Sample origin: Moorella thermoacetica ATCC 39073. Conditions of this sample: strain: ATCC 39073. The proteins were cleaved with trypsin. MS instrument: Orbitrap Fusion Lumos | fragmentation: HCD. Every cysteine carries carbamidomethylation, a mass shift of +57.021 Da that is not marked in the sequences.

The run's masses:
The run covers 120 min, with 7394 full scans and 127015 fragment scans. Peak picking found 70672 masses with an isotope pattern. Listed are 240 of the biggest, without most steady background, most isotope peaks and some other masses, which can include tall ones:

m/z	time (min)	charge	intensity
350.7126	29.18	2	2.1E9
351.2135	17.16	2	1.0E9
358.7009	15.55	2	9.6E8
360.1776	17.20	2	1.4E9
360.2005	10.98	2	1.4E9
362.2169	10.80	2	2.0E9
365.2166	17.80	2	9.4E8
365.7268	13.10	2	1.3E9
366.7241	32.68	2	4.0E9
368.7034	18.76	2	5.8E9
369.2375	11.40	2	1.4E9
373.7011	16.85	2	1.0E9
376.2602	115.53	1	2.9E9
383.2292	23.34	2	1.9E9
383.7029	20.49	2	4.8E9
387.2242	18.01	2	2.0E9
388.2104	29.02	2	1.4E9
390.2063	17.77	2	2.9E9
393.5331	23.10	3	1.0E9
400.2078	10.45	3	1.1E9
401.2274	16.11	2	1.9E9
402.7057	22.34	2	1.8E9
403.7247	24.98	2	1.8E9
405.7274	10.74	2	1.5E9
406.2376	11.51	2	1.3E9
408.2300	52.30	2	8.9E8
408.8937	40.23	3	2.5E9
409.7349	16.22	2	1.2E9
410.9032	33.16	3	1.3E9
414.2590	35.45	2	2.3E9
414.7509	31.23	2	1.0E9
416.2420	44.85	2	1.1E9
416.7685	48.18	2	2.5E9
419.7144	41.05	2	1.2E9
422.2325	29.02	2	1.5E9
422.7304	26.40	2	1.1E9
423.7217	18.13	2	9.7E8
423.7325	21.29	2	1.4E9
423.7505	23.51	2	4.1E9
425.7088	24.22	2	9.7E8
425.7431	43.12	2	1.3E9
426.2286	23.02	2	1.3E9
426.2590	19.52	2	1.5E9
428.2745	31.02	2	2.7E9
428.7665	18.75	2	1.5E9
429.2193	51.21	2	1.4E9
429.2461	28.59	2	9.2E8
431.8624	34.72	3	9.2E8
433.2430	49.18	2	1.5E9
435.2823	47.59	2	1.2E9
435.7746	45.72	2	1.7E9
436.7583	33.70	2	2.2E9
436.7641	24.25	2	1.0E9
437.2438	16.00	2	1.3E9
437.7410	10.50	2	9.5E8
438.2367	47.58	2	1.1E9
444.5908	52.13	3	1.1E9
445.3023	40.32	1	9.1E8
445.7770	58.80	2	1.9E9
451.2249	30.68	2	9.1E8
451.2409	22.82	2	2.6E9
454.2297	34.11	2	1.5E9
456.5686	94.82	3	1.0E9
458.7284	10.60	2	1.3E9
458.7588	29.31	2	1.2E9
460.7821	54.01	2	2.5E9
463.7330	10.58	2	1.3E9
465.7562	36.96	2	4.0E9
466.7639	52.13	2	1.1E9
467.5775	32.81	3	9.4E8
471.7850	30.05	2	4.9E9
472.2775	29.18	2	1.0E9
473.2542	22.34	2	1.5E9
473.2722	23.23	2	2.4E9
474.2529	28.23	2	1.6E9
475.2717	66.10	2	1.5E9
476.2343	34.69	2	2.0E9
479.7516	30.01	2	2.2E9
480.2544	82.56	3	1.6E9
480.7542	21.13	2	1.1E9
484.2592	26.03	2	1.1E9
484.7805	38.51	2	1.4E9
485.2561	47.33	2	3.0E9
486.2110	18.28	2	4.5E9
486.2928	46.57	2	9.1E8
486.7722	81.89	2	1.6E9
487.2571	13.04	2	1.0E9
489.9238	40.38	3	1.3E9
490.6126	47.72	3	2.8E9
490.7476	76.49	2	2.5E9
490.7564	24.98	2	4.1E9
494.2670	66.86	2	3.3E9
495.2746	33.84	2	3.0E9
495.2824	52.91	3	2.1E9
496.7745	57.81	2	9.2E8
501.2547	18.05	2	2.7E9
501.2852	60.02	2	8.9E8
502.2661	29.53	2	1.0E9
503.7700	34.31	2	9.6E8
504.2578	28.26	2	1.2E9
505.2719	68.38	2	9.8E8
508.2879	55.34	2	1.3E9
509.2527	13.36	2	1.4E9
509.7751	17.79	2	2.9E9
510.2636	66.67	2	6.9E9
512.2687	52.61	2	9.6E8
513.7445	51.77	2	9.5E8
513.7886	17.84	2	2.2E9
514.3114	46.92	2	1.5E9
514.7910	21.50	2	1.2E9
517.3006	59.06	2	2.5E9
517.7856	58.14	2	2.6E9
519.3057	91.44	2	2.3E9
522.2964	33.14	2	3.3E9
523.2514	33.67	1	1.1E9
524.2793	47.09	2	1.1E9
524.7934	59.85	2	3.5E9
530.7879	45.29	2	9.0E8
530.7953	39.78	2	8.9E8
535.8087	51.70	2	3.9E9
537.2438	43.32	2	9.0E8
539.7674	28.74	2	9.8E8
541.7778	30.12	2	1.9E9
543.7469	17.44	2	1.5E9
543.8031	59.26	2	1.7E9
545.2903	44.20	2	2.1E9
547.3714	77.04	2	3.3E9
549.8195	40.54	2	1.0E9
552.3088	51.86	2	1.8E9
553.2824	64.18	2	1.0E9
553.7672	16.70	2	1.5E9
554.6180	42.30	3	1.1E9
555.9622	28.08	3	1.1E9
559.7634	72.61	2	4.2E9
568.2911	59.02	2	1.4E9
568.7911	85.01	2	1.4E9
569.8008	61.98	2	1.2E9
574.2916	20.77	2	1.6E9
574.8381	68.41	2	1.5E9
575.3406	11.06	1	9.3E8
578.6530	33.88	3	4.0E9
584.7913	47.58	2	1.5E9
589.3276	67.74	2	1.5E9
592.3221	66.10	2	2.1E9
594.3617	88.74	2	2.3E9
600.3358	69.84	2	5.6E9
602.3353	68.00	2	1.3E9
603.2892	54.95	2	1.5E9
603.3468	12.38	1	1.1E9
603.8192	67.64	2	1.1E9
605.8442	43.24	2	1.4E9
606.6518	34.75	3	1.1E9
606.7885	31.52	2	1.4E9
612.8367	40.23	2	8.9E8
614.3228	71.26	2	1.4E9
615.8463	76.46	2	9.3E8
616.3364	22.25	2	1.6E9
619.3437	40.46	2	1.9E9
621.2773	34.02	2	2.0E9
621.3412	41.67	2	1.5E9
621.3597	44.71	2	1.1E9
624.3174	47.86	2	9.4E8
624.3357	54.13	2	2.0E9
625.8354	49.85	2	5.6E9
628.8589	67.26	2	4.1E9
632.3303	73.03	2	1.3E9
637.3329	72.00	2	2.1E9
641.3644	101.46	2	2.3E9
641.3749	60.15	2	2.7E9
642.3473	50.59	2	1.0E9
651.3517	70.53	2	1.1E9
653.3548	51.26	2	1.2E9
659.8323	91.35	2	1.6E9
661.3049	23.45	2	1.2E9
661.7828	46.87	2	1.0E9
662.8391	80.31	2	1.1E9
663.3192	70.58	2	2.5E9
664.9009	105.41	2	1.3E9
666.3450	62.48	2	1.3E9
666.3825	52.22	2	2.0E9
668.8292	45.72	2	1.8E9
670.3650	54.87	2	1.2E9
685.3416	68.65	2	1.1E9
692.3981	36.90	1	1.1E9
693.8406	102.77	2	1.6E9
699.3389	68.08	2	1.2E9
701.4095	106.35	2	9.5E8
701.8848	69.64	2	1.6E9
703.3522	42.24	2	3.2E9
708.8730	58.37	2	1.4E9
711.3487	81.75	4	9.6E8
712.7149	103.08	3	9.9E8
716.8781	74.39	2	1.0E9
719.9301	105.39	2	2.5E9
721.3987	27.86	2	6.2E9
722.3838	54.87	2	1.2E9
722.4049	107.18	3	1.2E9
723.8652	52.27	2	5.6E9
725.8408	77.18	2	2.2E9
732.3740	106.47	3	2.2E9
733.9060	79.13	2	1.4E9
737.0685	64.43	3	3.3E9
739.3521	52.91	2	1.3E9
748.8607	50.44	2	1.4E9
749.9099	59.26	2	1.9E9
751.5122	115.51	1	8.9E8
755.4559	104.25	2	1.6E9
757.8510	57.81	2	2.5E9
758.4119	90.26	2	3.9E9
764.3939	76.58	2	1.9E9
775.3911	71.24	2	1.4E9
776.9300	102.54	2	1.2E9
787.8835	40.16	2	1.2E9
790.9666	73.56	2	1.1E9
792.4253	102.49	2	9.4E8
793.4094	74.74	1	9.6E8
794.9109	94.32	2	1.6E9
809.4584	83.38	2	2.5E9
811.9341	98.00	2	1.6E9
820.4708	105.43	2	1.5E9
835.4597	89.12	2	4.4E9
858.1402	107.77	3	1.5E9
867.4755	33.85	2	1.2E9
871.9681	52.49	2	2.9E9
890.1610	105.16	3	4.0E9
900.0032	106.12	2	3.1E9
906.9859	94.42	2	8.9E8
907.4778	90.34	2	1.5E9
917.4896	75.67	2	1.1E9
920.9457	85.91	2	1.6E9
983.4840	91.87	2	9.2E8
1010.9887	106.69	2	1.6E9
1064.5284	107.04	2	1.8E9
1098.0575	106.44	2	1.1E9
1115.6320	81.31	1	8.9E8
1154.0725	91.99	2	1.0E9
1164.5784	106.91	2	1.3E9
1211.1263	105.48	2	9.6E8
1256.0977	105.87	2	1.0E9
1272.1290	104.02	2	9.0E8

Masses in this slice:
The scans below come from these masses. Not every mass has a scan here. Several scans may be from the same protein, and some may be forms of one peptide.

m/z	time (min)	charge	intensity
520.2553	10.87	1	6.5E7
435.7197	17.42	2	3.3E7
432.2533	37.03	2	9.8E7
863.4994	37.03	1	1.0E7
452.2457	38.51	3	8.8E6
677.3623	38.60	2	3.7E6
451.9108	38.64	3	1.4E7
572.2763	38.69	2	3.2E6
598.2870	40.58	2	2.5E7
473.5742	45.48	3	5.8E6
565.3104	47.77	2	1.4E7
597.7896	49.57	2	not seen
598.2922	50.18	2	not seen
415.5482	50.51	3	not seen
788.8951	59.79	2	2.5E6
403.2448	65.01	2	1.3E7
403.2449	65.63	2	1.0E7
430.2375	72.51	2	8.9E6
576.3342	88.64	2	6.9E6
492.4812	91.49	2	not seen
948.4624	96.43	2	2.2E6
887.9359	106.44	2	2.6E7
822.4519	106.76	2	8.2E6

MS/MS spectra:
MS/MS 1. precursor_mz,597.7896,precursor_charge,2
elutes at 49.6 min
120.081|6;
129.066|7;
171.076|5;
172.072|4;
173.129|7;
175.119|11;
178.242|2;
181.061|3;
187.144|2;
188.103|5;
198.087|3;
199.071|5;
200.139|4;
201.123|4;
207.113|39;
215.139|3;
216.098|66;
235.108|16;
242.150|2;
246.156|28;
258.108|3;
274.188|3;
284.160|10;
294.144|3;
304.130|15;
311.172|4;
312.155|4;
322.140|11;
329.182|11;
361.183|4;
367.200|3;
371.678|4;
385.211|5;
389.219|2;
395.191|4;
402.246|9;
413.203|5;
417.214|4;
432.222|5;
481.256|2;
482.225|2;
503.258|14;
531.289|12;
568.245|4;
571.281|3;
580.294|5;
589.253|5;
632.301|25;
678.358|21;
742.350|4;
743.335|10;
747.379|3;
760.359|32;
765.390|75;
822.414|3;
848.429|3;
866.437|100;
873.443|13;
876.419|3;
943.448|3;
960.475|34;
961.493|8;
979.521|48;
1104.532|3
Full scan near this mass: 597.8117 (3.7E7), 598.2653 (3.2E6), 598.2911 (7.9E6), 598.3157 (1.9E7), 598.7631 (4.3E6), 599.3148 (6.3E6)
Peaks accounted for:
y1: 175.12
y2: 246.16
y3: 361.18
y4: 432.22
y5: 503.26
y6: 632.30
y7: 760.36
y8: 873.44
y9: 960.48
b2: 235.11
b3: 322.14
y7-H2O: 742.35
y7-NH3: 743.34
y7-H2O++: 371.68
y9-NH3: 943.45
b3-H2O: 304.13
b4-H2O: 417.21
a2: 207.11
a3: 294.14
AAD internal: 258.11
SLQ-H2O internal: 311.17
SLQ internal: 329.18
imm F: 120.08
Call: SFSLQEAADAR (0.99)
Source protein: HEPN domain-containing protein (Moth_1564, Q2RI66)

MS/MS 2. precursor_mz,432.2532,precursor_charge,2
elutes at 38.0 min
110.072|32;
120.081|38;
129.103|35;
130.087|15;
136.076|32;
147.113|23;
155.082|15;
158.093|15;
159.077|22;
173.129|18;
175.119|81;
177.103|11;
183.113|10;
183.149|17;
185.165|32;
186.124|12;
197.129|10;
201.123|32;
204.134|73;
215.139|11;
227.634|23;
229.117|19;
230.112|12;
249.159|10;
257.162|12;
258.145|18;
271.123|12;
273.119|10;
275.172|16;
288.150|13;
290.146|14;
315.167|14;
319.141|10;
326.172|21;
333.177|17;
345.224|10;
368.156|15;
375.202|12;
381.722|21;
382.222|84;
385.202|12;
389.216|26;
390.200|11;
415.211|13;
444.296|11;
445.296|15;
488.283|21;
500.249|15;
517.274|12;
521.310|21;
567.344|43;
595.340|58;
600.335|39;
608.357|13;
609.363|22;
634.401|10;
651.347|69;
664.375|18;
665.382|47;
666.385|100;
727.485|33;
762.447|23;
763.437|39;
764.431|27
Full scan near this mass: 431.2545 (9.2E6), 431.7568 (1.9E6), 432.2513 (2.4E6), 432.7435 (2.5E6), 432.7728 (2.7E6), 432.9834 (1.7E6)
Peaks accounted for:
y1: 147.11
y5: 521.31
y6: 634.40
y8: 762.45
y8++: 381.72
b2: 159.08
b3: 230.11
y1-H2O: 129.10
y1-NH3: 130.09
imm F: 120.08
Call: TGAIFGAVK (0.80); none of these (0.20)
Source protein: Uncharacterized protein (Moth_0338, Q2RLL7), if the peptide is right
Probably mixed in: VLYLAER [z=2] - y1 175.12, y3 375.20, y4 488.28, y5 651.35, y6 764.43

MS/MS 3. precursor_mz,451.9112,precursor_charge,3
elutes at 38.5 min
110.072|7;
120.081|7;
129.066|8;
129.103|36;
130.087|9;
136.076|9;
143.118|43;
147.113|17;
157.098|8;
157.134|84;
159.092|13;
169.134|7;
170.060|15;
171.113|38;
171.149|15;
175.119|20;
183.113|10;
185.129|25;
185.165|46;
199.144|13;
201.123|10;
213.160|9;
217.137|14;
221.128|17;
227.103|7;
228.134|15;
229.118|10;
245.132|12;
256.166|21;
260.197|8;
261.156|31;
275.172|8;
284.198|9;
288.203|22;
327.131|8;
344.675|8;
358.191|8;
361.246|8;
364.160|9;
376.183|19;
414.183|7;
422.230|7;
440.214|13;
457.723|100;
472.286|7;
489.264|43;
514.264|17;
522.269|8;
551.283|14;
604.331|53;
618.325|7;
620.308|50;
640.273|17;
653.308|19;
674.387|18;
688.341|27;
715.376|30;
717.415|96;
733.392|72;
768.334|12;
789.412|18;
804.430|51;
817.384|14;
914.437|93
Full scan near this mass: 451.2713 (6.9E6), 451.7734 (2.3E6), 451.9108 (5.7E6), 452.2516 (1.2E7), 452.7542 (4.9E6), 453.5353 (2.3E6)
Peaks accounted for:
y1: 147.11
y2: 275.17
y4: 551.28
y5: 688.34
y5++: 344.68
y6: 817.38
y7: 914.44
y7++: 457.72
y8++: 514.26
b2: 129.07
b3: 228.13
y1-H2O: 129.10
y1-NH3: 130.09
y10-H2O++: 604.33
GVV internal: 256.17
PEH internal: 364.16
PEHFE internal: 640.27
PEHFEQ internal: 768.33
imm H: 110.07
imm F: 120.08
Call: AGVVIPEHFEQK (0.99)
Source protein: ABC-2 (Moth_2331, Q2RG21)
Probably mixed in: VALMLDNK [z=2] - b2 171.11, y2 261.16, b3 284.20, y3 376.18, y4 489.26, y5 620.31, y6 733.39, y7 804.43

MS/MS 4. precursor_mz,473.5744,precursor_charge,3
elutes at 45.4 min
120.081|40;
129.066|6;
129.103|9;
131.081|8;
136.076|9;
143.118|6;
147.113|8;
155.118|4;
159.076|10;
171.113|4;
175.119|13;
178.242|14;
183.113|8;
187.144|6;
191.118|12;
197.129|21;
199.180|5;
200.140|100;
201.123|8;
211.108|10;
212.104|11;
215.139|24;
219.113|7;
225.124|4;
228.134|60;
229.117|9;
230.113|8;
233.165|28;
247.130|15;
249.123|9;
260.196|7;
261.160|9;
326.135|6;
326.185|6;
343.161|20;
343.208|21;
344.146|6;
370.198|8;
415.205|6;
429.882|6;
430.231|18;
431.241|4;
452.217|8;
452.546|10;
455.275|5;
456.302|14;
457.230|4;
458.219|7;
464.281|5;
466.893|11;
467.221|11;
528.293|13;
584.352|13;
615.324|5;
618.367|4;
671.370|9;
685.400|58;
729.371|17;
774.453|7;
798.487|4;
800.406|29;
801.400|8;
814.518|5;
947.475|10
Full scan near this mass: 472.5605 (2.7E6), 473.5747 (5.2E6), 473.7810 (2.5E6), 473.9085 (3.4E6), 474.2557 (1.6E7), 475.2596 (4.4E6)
Peaks accounted for:
y1: 147.11
y3: 431.24
y4: 528.29
y5: 615.32
y6: 729.37
y7: 800.41
y8: 947.48
y1-H2O: 129.10
b2-H2O: 225.12
a2: 215.14
imm F: 120.08
Call: EIASAFANSPHFK (0.99)
Source protein: ABC-2 (Moth_2331, Q2RG21)
Probably mixed in: FLTQLPAR [z=2] - y1 175.12, b2 261.16, y3 343.21, y5 584.35, y6 685.40, y7 798.49

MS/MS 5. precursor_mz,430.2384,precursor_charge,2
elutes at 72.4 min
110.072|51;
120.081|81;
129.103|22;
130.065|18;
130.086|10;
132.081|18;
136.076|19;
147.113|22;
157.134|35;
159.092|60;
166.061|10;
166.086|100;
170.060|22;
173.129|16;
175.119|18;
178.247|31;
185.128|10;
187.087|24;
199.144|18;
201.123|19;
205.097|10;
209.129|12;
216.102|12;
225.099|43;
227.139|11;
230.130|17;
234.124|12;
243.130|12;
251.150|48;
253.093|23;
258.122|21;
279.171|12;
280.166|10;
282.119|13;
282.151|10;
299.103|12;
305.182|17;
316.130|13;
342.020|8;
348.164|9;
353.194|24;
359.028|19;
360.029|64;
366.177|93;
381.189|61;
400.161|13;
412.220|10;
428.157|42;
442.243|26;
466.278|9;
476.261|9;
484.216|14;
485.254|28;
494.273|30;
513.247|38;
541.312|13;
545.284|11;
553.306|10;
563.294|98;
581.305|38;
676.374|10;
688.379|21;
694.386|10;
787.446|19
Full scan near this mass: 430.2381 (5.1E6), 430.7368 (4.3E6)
Peaks accounted for:
y1: 166.09
y2: 279.17
b2: 225.10
b3: 282.12
b4: 381.19
b5: 494.27
b6: 581.31
b7: 694.39
b5-H2O: 476.26
b6-H2O: 563.29
b6-H2O++: 282.15
b7-H2O: 676.37
a4: 353.19
a5: 466.28
a6: 553.31
imm H: 110.07
imm F: 120.08
Call: HSGVISLF (0.99)
Source protein: HEPN domain-containing protein (Moth_1564, Q2RI66)

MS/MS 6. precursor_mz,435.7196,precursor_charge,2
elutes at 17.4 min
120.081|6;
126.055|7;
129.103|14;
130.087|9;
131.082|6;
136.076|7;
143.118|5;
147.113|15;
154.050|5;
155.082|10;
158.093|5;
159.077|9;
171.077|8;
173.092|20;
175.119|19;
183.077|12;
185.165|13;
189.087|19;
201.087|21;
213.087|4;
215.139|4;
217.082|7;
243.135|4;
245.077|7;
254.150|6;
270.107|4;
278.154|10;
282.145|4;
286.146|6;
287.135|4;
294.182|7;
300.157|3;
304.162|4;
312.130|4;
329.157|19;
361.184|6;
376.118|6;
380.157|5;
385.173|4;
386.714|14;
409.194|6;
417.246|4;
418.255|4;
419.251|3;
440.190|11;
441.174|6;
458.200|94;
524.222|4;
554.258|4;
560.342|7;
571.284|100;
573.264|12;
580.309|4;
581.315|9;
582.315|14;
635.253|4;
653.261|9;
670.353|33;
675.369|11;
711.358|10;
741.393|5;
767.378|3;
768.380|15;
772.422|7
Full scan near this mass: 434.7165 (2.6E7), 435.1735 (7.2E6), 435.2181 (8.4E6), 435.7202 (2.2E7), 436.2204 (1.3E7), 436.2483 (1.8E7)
Peaks accounted for: none made
Call: not identified

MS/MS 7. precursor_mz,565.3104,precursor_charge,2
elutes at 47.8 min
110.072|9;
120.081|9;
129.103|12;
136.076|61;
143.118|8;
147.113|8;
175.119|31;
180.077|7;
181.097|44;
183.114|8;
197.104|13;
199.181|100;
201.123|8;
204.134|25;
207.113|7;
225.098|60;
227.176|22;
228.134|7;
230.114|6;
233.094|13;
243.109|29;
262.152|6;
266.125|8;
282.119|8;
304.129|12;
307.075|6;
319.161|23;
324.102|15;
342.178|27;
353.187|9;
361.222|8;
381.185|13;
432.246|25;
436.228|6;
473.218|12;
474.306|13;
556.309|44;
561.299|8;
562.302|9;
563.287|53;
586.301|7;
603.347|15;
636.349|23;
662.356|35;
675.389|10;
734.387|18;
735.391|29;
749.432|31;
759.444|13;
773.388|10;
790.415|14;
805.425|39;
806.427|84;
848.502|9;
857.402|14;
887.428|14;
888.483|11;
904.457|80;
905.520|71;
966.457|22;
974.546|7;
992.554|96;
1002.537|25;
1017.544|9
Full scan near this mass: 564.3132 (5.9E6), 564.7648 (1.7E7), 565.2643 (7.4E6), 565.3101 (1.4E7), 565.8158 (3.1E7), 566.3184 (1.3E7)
Compared with scan 5, this peptide measures about 270.14 Da heavier. Recurring here: scan 5's b2, b3 and b4. Shifted by that mass: that scan's y1 to 436.23 (y3 here).
Peaks accounted for:
y1: 175.12
y3: 436.23
y5: 636.35
y6: 749.43
y7: 848.50
y8: 905.52
y9: 992.55
b2: 225.10
b3: 282.12
b4: 381.19
y9-H2O: 974.55
a2: 197.10
p-H2O++: 556.31
imm H: 110.07
imm F: 120.08
Call: HSGVISLFNR (0.99)
Source protein: HEPN domain-containing protein (Moth_1564, Q2RI66)
Probably mixed in: LINQVMLDGK [z=2] - y1 147.11, y2 204.13, b2 227.18, y3 319.16, y4 432.25, y5 563.29, y6 662.36, y7 790.42, y8 904.46, y9 1017.54

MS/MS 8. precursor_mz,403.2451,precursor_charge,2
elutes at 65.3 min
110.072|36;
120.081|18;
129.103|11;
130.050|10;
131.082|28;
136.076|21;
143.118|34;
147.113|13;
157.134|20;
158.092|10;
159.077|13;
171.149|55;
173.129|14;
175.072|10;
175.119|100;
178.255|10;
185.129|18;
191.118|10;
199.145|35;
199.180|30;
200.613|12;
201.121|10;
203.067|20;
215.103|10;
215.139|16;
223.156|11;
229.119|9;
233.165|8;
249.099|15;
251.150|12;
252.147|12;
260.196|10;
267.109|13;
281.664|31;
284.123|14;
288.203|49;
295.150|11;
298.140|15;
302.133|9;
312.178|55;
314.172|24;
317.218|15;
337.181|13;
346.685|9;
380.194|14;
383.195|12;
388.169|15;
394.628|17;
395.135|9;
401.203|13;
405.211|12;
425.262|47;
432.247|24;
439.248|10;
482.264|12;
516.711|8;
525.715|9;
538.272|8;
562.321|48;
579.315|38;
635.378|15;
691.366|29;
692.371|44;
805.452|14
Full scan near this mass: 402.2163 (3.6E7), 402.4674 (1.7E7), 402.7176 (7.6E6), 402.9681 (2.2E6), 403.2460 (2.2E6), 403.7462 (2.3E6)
Peaks accounted for:
y1: 147.11
y2: 260.20
y5: 635.38
y1-H2O: 129.10
a2: 143.12
imm F: 120.08
Call: GIVEFLK (0.90)
Source protein: Uncharacterized protein (Moth_0338, Q2RLL7)
Probably mixed in: VVDSLESALEHIHR [z=4] - y1 175.12, b2 199.15, y2 312.18, b3 314.17, b4 401.20, y3 425.26, y4 562.32, y5 691.37

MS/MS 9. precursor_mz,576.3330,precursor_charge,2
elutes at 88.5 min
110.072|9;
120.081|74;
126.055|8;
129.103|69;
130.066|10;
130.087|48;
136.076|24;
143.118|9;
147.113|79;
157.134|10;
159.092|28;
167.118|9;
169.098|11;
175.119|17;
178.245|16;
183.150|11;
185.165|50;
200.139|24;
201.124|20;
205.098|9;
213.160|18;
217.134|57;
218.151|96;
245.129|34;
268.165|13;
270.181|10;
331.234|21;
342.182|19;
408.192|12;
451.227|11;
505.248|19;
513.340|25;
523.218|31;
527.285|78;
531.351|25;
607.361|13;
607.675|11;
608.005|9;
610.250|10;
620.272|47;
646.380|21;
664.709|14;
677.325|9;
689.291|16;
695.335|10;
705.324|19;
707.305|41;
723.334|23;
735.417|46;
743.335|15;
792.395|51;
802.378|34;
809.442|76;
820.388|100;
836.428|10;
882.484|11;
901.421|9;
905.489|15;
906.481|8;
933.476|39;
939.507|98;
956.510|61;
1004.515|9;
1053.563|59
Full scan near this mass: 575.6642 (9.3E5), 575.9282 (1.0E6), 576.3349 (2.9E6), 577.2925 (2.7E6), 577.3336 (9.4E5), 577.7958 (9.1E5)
Peaks accounted for:
y1: 175.12
y5: 607.36
y7: 735.42
y8: 882.48
y9: 939.51
b2: 213.16
b3: 270.18
a2: 185.17
imm F: 120.08
Call: LVGFGATALFR (0.85); none of these (0.15)
Source protein: Uncharacterized protein (Moth_0338, Q2RLL7)

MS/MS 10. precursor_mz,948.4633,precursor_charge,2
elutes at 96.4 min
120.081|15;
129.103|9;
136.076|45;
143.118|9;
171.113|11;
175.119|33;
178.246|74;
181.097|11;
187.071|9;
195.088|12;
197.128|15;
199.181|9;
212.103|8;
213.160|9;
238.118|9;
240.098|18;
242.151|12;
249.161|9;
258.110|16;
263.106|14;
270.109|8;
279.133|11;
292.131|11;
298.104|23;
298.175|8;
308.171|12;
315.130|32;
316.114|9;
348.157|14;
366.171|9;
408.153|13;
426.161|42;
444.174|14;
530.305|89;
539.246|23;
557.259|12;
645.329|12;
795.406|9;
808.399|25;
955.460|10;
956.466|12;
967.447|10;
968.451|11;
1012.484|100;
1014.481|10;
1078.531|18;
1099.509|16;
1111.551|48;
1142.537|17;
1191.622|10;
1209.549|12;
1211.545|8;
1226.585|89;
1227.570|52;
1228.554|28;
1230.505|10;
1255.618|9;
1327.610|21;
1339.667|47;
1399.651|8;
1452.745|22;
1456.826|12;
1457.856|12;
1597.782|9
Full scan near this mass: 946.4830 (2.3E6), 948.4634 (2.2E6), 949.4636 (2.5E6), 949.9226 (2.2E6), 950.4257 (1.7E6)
Peaks accounted for:
y1: 175.12
y5: 530.31
y6: 645.33
y7: 808.40
y8: 955.46
y9: 1012.48
y10: 1111.55
y11: 1226.59
y12: 1339.67
y13: 1452.75
b2: 187.07
b3: 316.11
b4: 444.17
b5: 557.26
y11-NH3: 1209.55
b3-H2O: 298.10
b4-H2O: 426.16
b5-H2O: 539.25
EQ-H2O internal: 240.10
QL internal: 242.15
EQ internal: 258.11
GEQ internal: 315.13
imm F: 120.08
imm Y: 136.08
Call: EGEQLLDVGFYN[Deamidated]GAINR (0.99)
Source protein: HEPN domain-containing protein (Moth_1564, Q2RI66)

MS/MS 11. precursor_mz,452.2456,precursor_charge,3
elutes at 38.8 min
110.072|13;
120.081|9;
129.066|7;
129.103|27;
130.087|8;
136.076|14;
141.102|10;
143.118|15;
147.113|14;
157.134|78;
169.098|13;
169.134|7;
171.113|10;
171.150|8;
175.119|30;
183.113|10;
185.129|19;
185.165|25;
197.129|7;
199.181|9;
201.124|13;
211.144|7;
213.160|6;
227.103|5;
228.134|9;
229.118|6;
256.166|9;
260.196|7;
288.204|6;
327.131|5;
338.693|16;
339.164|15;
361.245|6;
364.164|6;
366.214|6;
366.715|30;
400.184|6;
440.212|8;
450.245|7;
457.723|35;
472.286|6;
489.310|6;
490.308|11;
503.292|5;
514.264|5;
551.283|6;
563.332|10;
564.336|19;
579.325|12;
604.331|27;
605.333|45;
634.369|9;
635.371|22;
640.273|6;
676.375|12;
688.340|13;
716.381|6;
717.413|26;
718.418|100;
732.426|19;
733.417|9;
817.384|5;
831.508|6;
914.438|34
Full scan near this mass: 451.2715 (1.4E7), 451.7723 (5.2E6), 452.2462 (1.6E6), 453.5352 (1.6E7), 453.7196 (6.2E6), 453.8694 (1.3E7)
Peaks accounted for:
y1: 147.11
y4: 551.28
y5: 688.34
y6: 817.38
y7: 914.44
y7++: 457.72
y8++: 514.26
b2: 129.07
b3: 228.13
y1-H2O: 129.10
y1-NH3: 130.09
y10-H2O++: 604.33
imm H: 110.07
imm F: 120.08
Call: AGVVIPEHFEQK as its M+1 isotope (0.99)
Source protein: ABC-2 (Moth_2331, Q2RG21)

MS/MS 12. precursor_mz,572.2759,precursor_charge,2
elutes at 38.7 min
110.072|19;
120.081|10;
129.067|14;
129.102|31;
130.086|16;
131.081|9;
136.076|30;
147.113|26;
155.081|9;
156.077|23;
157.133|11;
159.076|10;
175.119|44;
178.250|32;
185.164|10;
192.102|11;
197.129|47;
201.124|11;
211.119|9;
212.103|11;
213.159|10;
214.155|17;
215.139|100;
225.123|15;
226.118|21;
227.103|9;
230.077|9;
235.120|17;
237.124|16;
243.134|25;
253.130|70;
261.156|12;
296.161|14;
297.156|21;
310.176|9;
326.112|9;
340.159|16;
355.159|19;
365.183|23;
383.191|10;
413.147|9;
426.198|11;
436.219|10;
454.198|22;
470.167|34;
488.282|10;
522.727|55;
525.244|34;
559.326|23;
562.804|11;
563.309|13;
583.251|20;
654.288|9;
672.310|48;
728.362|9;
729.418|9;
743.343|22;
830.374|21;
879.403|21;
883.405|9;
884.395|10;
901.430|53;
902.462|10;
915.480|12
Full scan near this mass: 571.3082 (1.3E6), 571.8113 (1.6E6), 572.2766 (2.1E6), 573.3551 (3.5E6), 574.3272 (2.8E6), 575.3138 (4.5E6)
Against scan 4, the neutral mass is about 275.16 Da lighter. Moved by the same mass: that scan's y3 to 156.08 (y1 here), y4 to 253.13 (y2 here), y5 to 340.16 (y3 here), y6 to 454.20 (y4 here), y7 to 525.24 (y5 here).
Peaks accounted for:
y1: 156.08
y2: 253.13
y3: 340.16
y4: 454.20
y5: 525.24
y6: 672.31
y7: 743.34
y8: 830.37
y9: 901.43
b2: 243.13
y2-H2O: 235.12
y6-H2O: 654.29
y9-H2O: 883.41
y9-NH3: 884.40
b2-H2O: 225.12
b3-H2O: 296.16
b4-H2O: 383.19
a2: 215.14
AS-CO internal: 131.08
AS internal: 159.08
imm H: 110.07
imm F: 120.08
Call: EIASAFANSPH (0.99)
Source protein: ABC-2 (Moth_2331, Q2RG21)

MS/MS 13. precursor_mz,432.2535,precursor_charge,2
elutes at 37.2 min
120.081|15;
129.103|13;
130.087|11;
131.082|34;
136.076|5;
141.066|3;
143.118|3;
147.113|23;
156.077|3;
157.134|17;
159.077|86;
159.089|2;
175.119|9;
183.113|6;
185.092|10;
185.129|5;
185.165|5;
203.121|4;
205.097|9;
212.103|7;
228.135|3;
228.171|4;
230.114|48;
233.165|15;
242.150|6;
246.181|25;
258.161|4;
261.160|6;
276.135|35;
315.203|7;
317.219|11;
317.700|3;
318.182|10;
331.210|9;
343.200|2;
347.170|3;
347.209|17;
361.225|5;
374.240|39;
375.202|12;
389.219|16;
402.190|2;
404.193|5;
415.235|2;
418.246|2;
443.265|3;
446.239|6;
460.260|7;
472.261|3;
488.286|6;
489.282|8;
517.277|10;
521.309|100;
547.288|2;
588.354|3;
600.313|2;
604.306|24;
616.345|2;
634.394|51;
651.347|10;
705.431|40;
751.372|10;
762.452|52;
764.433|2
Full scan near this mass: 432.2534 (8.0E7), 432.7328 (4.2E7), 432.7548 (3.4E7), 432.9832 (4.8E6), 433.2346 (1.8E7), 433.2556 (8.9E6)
Peaks accounted for:
y1: 147.11
y2: 246.18
y3: 317.22
y4: 374.24
y5: 521.31
y5++: 261.16
y6: 634.39
y6++: 317.70
y7: 705.43
y8: 762.45
b2: 159.08
b3: 230.11
b4: 343.20
b6: 547.29
y1-H2O: 129.10
y1-NH3: 130.09
y2-H2O: 228.17
b2-H2O: 141.07
b3-H2O: 212.10
b5-H2O: 472.26
b7-H2O: 600.31
a2: 131.08
a4: 315.20
AI-CO internal: 157.13
AI internal: 185.13
FG internal: 205.10
GAV internal: 228.14
GAI internal: 242.15
FGA internal: 276.14
FGAV internal: 375.20
GAIF internal: 389.22
imm F: 120.08
Call: TGAIFGAVK (0.99)
Source protein: Uncharacterized protein (Moth_0338, Q2RLL7)
Probably mixed in: LFGTDGVR [z=2] - y1 175.12, b3 318.18, y3 331.21, y4 446.24, y6 604.31, y7 751.37

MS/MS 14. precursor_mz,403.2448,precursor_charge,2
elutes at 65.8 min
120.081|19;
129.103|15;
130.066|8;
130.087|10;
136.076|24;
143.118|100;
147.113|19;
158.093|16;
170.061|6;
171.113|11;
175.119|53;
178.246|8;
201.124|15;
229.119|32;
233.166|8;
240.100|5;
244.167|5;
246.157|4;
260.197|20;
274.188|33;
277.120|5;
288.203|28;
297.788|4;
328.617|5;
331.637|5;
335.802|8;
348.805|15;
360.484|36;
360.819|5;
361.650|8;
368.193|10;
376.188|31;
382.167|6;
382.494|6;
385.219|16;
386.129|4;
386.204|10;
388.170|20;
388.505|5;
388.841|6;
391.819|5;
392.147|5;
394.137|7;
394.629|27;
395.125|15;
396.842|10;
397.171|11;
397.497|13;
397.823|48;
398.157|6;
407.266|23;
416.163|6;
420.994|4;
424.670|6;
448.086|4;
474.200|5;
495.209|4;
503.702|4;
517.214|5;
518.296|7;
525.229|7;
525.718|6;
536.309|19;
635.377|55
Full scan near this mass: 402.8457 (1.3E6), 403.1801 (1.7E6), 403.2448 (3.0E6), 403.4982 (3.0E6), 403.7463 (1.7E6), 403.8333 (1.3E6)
The same precursor as scan 8. Shared peaks include scan 8's y1, y2 and y5.
Peaks accounted for:
y1: 147.11
y2: 260.20
y3: 407.27
y4: 536.31
y5: 635.38
b2: 171.11
y1-H2O: 129.10
y1-NH3: 130.09
y4-H2O: 518.30
a2: 143.12
VEF internal: 376.19
imm F: 120.08
Call: GIVEFLK (0.99)
Source protein: Uncharacterized protein (Moth_0338, Q2RLL7)

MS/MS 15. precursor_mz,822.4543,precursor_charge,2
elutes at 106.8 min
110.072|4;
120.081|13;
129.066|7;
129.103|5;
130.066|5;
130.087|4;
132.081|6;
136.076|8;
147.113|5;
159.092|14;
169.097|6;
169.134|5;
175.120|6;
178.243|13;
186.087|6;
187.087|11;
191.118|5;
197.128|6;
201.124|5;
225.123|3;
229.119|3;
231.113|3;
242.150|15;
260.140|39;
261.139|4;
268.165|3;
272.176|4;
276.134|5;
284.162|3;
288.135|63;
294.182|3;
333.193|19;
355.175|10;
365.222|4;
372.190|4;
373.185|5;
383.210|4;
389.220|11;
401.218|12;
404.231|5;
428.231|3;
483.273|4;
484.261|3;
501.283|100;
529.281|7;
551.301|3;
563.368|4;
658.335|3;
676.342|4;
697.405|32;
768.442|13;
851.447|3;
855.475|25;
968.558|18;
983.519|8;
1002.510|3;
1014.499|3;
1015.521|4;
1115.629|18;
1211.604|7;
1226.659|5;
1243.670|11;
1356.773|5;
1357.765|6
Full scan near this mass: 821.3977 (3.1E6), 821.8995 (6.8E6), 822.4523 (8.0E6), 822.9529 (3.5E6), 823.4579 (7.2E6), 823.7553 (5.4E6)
Peaks accounted for:
y1: 147.11
y2: 333.19
y3: 404.23
y4: 501.28
y6: 697.41
y7: 768.44
y8: 855.48
y9: 968.56
y10: 1115.63
y12: 1356.77
b2: 288.14
b3: 401.22
b4: 529.28
b5: 676.34
y1-H2O: 129.10
y1-NH3: 130.09
y4-H2O: 483.27
y4-NH3: 484.26
y11-NH3: 1226.66
b3-H2O: 383.21
b5-H2O: 658.34
a2: 260.14
AP internal: 169.10
PV-CO internal: 169.13
PV internal: 197.13
LS internal: 201.12
LQ internal: 242.15
APV internal: 268.17
QF internal: 276.13
PVP internal: 294.18
PAW internal: 355.18
LQF internal: 389.22
WLQ internal: 428.23
PVPAW internal: 551.30
imm F: 120.08
imm W: 159.09
y12 13C: 1357.77
Call: TWLQFLSAPVPAWK (0.99)
Source protein: ABC-2 (Moth_2331, Q2RG21)

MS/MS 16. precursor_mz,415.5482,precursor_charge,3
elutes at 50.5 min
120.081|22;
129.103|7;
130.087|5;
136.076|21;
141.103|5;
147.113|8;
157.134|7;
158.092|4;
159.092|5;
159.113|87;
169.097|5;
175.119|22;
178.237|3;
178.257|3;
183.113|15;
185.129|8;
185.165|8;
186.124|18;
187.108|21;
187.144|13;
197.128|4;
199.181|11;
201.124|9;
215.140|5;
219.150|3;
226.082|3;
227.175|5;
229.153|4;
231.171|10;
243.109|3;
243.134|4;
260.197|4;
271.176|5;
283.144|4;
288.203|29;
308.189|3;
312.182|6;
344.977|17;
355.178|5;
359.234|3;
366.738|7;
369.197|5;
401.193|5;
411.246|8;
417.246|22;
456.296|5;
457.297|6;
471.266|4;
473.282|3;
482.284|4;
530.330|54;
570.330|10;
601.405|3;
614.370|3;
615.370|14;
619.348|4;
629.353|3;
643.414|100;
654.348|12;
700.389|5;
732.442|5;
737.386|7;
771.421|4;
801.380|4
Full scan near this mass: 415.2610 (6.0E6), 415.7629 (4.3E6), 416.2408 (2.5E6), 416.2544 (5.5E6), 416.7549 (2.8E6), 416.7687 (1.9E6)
Peaks accounted for:
y1: 175.12
y4: 482.28
y5: 629.35
y6: 700.39
y7: 771.42
y1-NH3: 158.09
a2: 283.14
imm F: 120.08
imm Y: 136.08
Call: FYYAAFHAVR (0.80); none of these (0.20)
Source protein: HEPN domain-containing protein (Moth_1564, Q2RI66), if the peptide is right

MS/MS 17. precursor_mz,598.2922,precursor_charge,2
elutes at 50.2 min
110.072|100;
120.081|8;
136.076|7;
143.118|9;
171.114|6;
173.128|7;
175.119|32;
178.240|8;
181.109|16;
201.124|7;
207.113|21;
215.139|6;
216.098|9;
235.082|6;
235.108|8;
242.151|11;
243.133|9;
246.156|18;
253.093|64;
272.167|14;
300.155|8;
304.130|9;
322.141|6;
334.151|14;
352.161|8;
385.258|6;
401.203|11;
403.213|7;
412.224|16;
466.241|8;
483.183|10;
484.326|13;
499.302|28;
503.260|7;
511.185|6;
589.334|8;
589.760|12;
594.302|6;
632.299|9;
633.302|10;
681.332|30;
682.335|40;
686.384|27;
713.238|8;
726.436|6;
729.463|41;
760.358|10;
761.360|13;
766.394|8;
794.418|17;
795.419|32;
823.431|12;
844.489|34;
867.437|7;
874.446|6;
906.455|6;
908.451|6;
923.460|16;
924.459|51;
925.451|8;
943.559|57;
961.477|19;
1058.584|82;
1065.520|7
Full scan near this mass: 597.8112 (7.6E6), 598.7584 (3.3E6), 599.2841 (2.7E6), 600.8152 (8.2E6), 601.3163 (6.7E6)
Peaks accounted for:
y1: 175.12
y2: 246.16
y5: 503.26
y6: 632.30
y7: 760.36
b2: 235.11
b3: 322.14
b3-H2O: 304.13
a2: 207.11
imm F: 120.08
y6 13C: 633.30
y7 13C: 761.36
Call: SFSLQEAADAR as its M+1 isotope (0.90)
Source protein: HEPN domain-containing protein (Moth_1564, Q2RI66)

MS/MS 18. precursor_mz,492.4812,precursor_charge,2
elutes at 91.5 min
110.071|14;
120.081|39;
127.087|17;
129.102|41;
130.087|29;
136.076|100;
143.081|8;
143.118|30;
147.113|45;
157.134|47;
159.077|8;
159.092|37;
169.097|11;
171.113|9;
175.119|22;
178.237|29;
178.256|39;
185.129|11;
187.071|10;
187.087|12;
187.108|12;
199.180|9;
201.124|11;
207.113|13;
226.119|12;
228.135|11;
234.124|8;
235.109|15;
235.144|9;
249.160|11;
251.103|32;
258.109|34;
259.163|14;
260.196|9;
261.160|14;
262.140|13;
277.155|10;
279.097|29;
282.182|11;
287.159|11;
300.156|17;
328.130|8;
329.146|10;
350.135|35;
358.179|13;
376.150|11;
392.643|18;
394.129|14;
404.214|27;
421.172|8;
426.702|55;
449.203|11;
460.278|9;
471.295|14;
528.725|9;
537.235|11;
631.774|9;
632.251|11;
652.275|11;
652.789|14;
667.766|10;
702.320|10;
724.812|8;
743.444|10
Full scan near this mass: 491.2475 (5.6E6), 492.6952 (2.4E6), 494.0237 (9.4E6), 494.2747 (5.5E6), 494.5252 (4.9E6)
Peaks accounted for: none made
Call: none found

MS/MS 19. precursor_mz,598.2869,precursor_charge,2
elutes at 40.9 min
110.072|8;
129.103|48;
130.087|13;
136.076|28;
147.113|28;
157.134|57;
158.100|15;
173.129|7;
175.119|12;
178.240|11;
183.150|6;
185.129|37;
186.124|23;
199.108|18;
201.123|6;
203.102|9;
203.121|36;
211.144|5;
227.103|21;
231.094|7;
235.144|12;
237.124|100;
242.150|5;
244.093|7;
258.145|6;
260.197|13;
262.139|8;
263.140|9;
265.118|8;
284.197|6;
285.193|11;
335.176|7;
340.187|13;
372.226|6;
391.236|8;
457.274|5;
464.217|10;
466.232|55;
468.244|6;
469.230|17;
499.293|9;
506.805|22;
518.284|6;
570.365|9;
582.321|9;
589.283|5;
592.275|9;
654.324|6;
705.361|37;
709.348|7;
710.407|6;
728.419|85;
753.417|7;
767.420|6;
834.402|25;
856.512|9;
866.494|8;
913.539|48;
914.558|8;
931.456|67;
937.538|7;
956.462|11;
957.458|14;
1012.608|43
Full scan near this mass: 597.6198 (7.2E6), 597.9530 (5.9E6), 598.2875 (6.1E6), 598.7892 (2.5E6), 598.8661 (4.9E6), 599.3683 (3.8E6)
Peaks accounted for:
y1: 147.11
y3: 335.18
y4: 464.22
y5: 592.28
y6: 705.36
y7: 834.40
y8: 931.46
y8++: 466.23
b2: 265.12
y1-H2O: 129.10
y1-NH3: 130.09
a2: 237.12
p-H2O++: 589.28
PEL internal: 340.19
PELQ internal: 468.24
imm Y: 136.08
Call: TYPELQEGMK (0.99)
Source protein: ABC-2 (Moth_2331, Q2RG21)

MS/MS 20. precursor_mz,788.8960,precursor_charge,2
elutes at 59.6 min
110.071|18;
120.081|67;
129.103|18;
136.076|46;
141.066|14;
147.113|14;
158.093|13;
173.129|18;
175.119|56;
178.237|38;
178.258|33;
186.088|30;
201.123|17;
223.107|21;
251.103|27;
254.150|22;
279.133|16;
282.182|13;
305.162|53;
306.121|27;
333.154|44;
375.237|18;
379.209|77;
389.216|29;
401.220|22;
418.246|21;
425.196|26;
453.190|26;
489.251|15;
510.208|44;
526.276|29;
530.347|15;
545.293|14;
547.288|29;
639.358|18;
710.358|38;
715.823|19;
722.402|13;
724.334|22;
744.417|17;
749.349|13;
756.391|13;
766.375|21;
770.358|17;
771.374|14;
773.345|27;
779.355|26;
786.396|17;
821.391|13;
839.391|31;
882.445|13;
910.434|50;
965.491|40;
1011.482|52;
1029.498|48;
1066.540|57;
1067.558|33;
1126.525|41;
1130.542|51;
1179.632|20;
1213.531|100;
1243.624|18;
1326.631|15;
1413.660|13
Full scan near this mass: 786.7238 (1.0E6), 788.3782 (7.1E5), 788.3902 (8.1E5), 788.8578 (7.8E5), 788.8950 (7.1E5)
Peaks accounted for: none made
Call: unidentified

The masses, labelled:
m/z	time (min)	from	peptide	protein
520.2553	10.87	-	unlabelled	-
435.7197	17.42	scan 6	unlabelled	-
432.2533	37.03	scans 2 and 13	TGAIFGAVK	Uncharacterized protein (Q2RLL7)
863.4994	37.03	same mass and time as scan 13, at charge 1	TGAIFGAVK	Uncharacterized protein (Q2RLL7)
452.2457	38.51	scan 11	AGVVIPEHFEQK as its M+1 isotope	ABC-2 (Q2RG21)
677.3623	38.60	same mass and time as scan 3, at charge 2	AGVVIPEHFEQK	ABC-2 (Q2RG21)
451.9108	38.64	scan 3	AGVVIPEHFEQK	ABC-2 (Q2RG21)
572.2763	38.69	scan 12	EIASAFANSPH	ABC-2 (Q2RG21)
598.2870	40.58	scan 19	TYPELQEGMK	ABC-2 (Q2RG21)
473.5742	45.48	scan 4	EIASAFANSPHFK	ABC-2 (Q2RG21)
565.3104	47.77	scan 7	HSGVISLFNR	HEPN domain-containing protein (Q2RI66)
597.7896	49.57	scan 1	SFSLQEAADAR	HEPN domain-containing protein (Q2RI66)
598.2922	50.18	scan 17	SFSLQEAADAR as its M+1 isotope	HEPN domain-containing protein (Q2RI66)
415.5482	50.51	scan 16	FYYAAFHAVR (uncertain)	HEPN domain-containing protein (Q2RI66), if the peptide is right
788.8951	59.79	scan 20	unlabelled	-
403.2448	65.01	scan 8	GIVEFLK	Uncharacterized protein (Q2RLL7)
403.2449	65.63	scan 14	GIVEFLK	Uncharacterized protein (Q2RLL7)
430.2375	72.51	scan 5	HSGVISLF	HEPN domain-containing protein (Q2RI66)
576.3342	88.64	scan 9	LVGFGATALFR	Uncharacterized protein (Q2RLL7)
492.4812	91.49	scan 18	unlabelled	-
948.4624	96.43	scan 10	EGEQLLDVGFYN[Deamidated]GAINR	HEPN domain-containing protein (Q2RI66)
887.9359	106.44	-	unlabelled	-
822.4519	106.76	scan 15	TWLQFLSAPVPAWK	ABC-2 (Q2RG21)

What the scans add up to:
- Scans 1, 5, 7, 10 and 17: 4 peptides of HEPN domain-containing protein (Moth_1564, Q2RI66). These scans cover residues 19-35, 58-67 and 100-110 of its 128 residues. Scan 16 may belong here too.
- Scans 3, 4, 11, 12, 15 and 19: 5 peptides of ABC-2 (Moth_2331, Q2RG21). These scans cover residues 63-75, 82-91, 97-108 and 216-229 of its 399 residues.
- Scans 8, 9, 13 and 14: 3 peptides of Uncharacterized protein (Moth_0338, Q2RLL7). These scans cover residues 4-10, 34-44 and 47-55 of its 89 residues. Scan 2 may belong here too.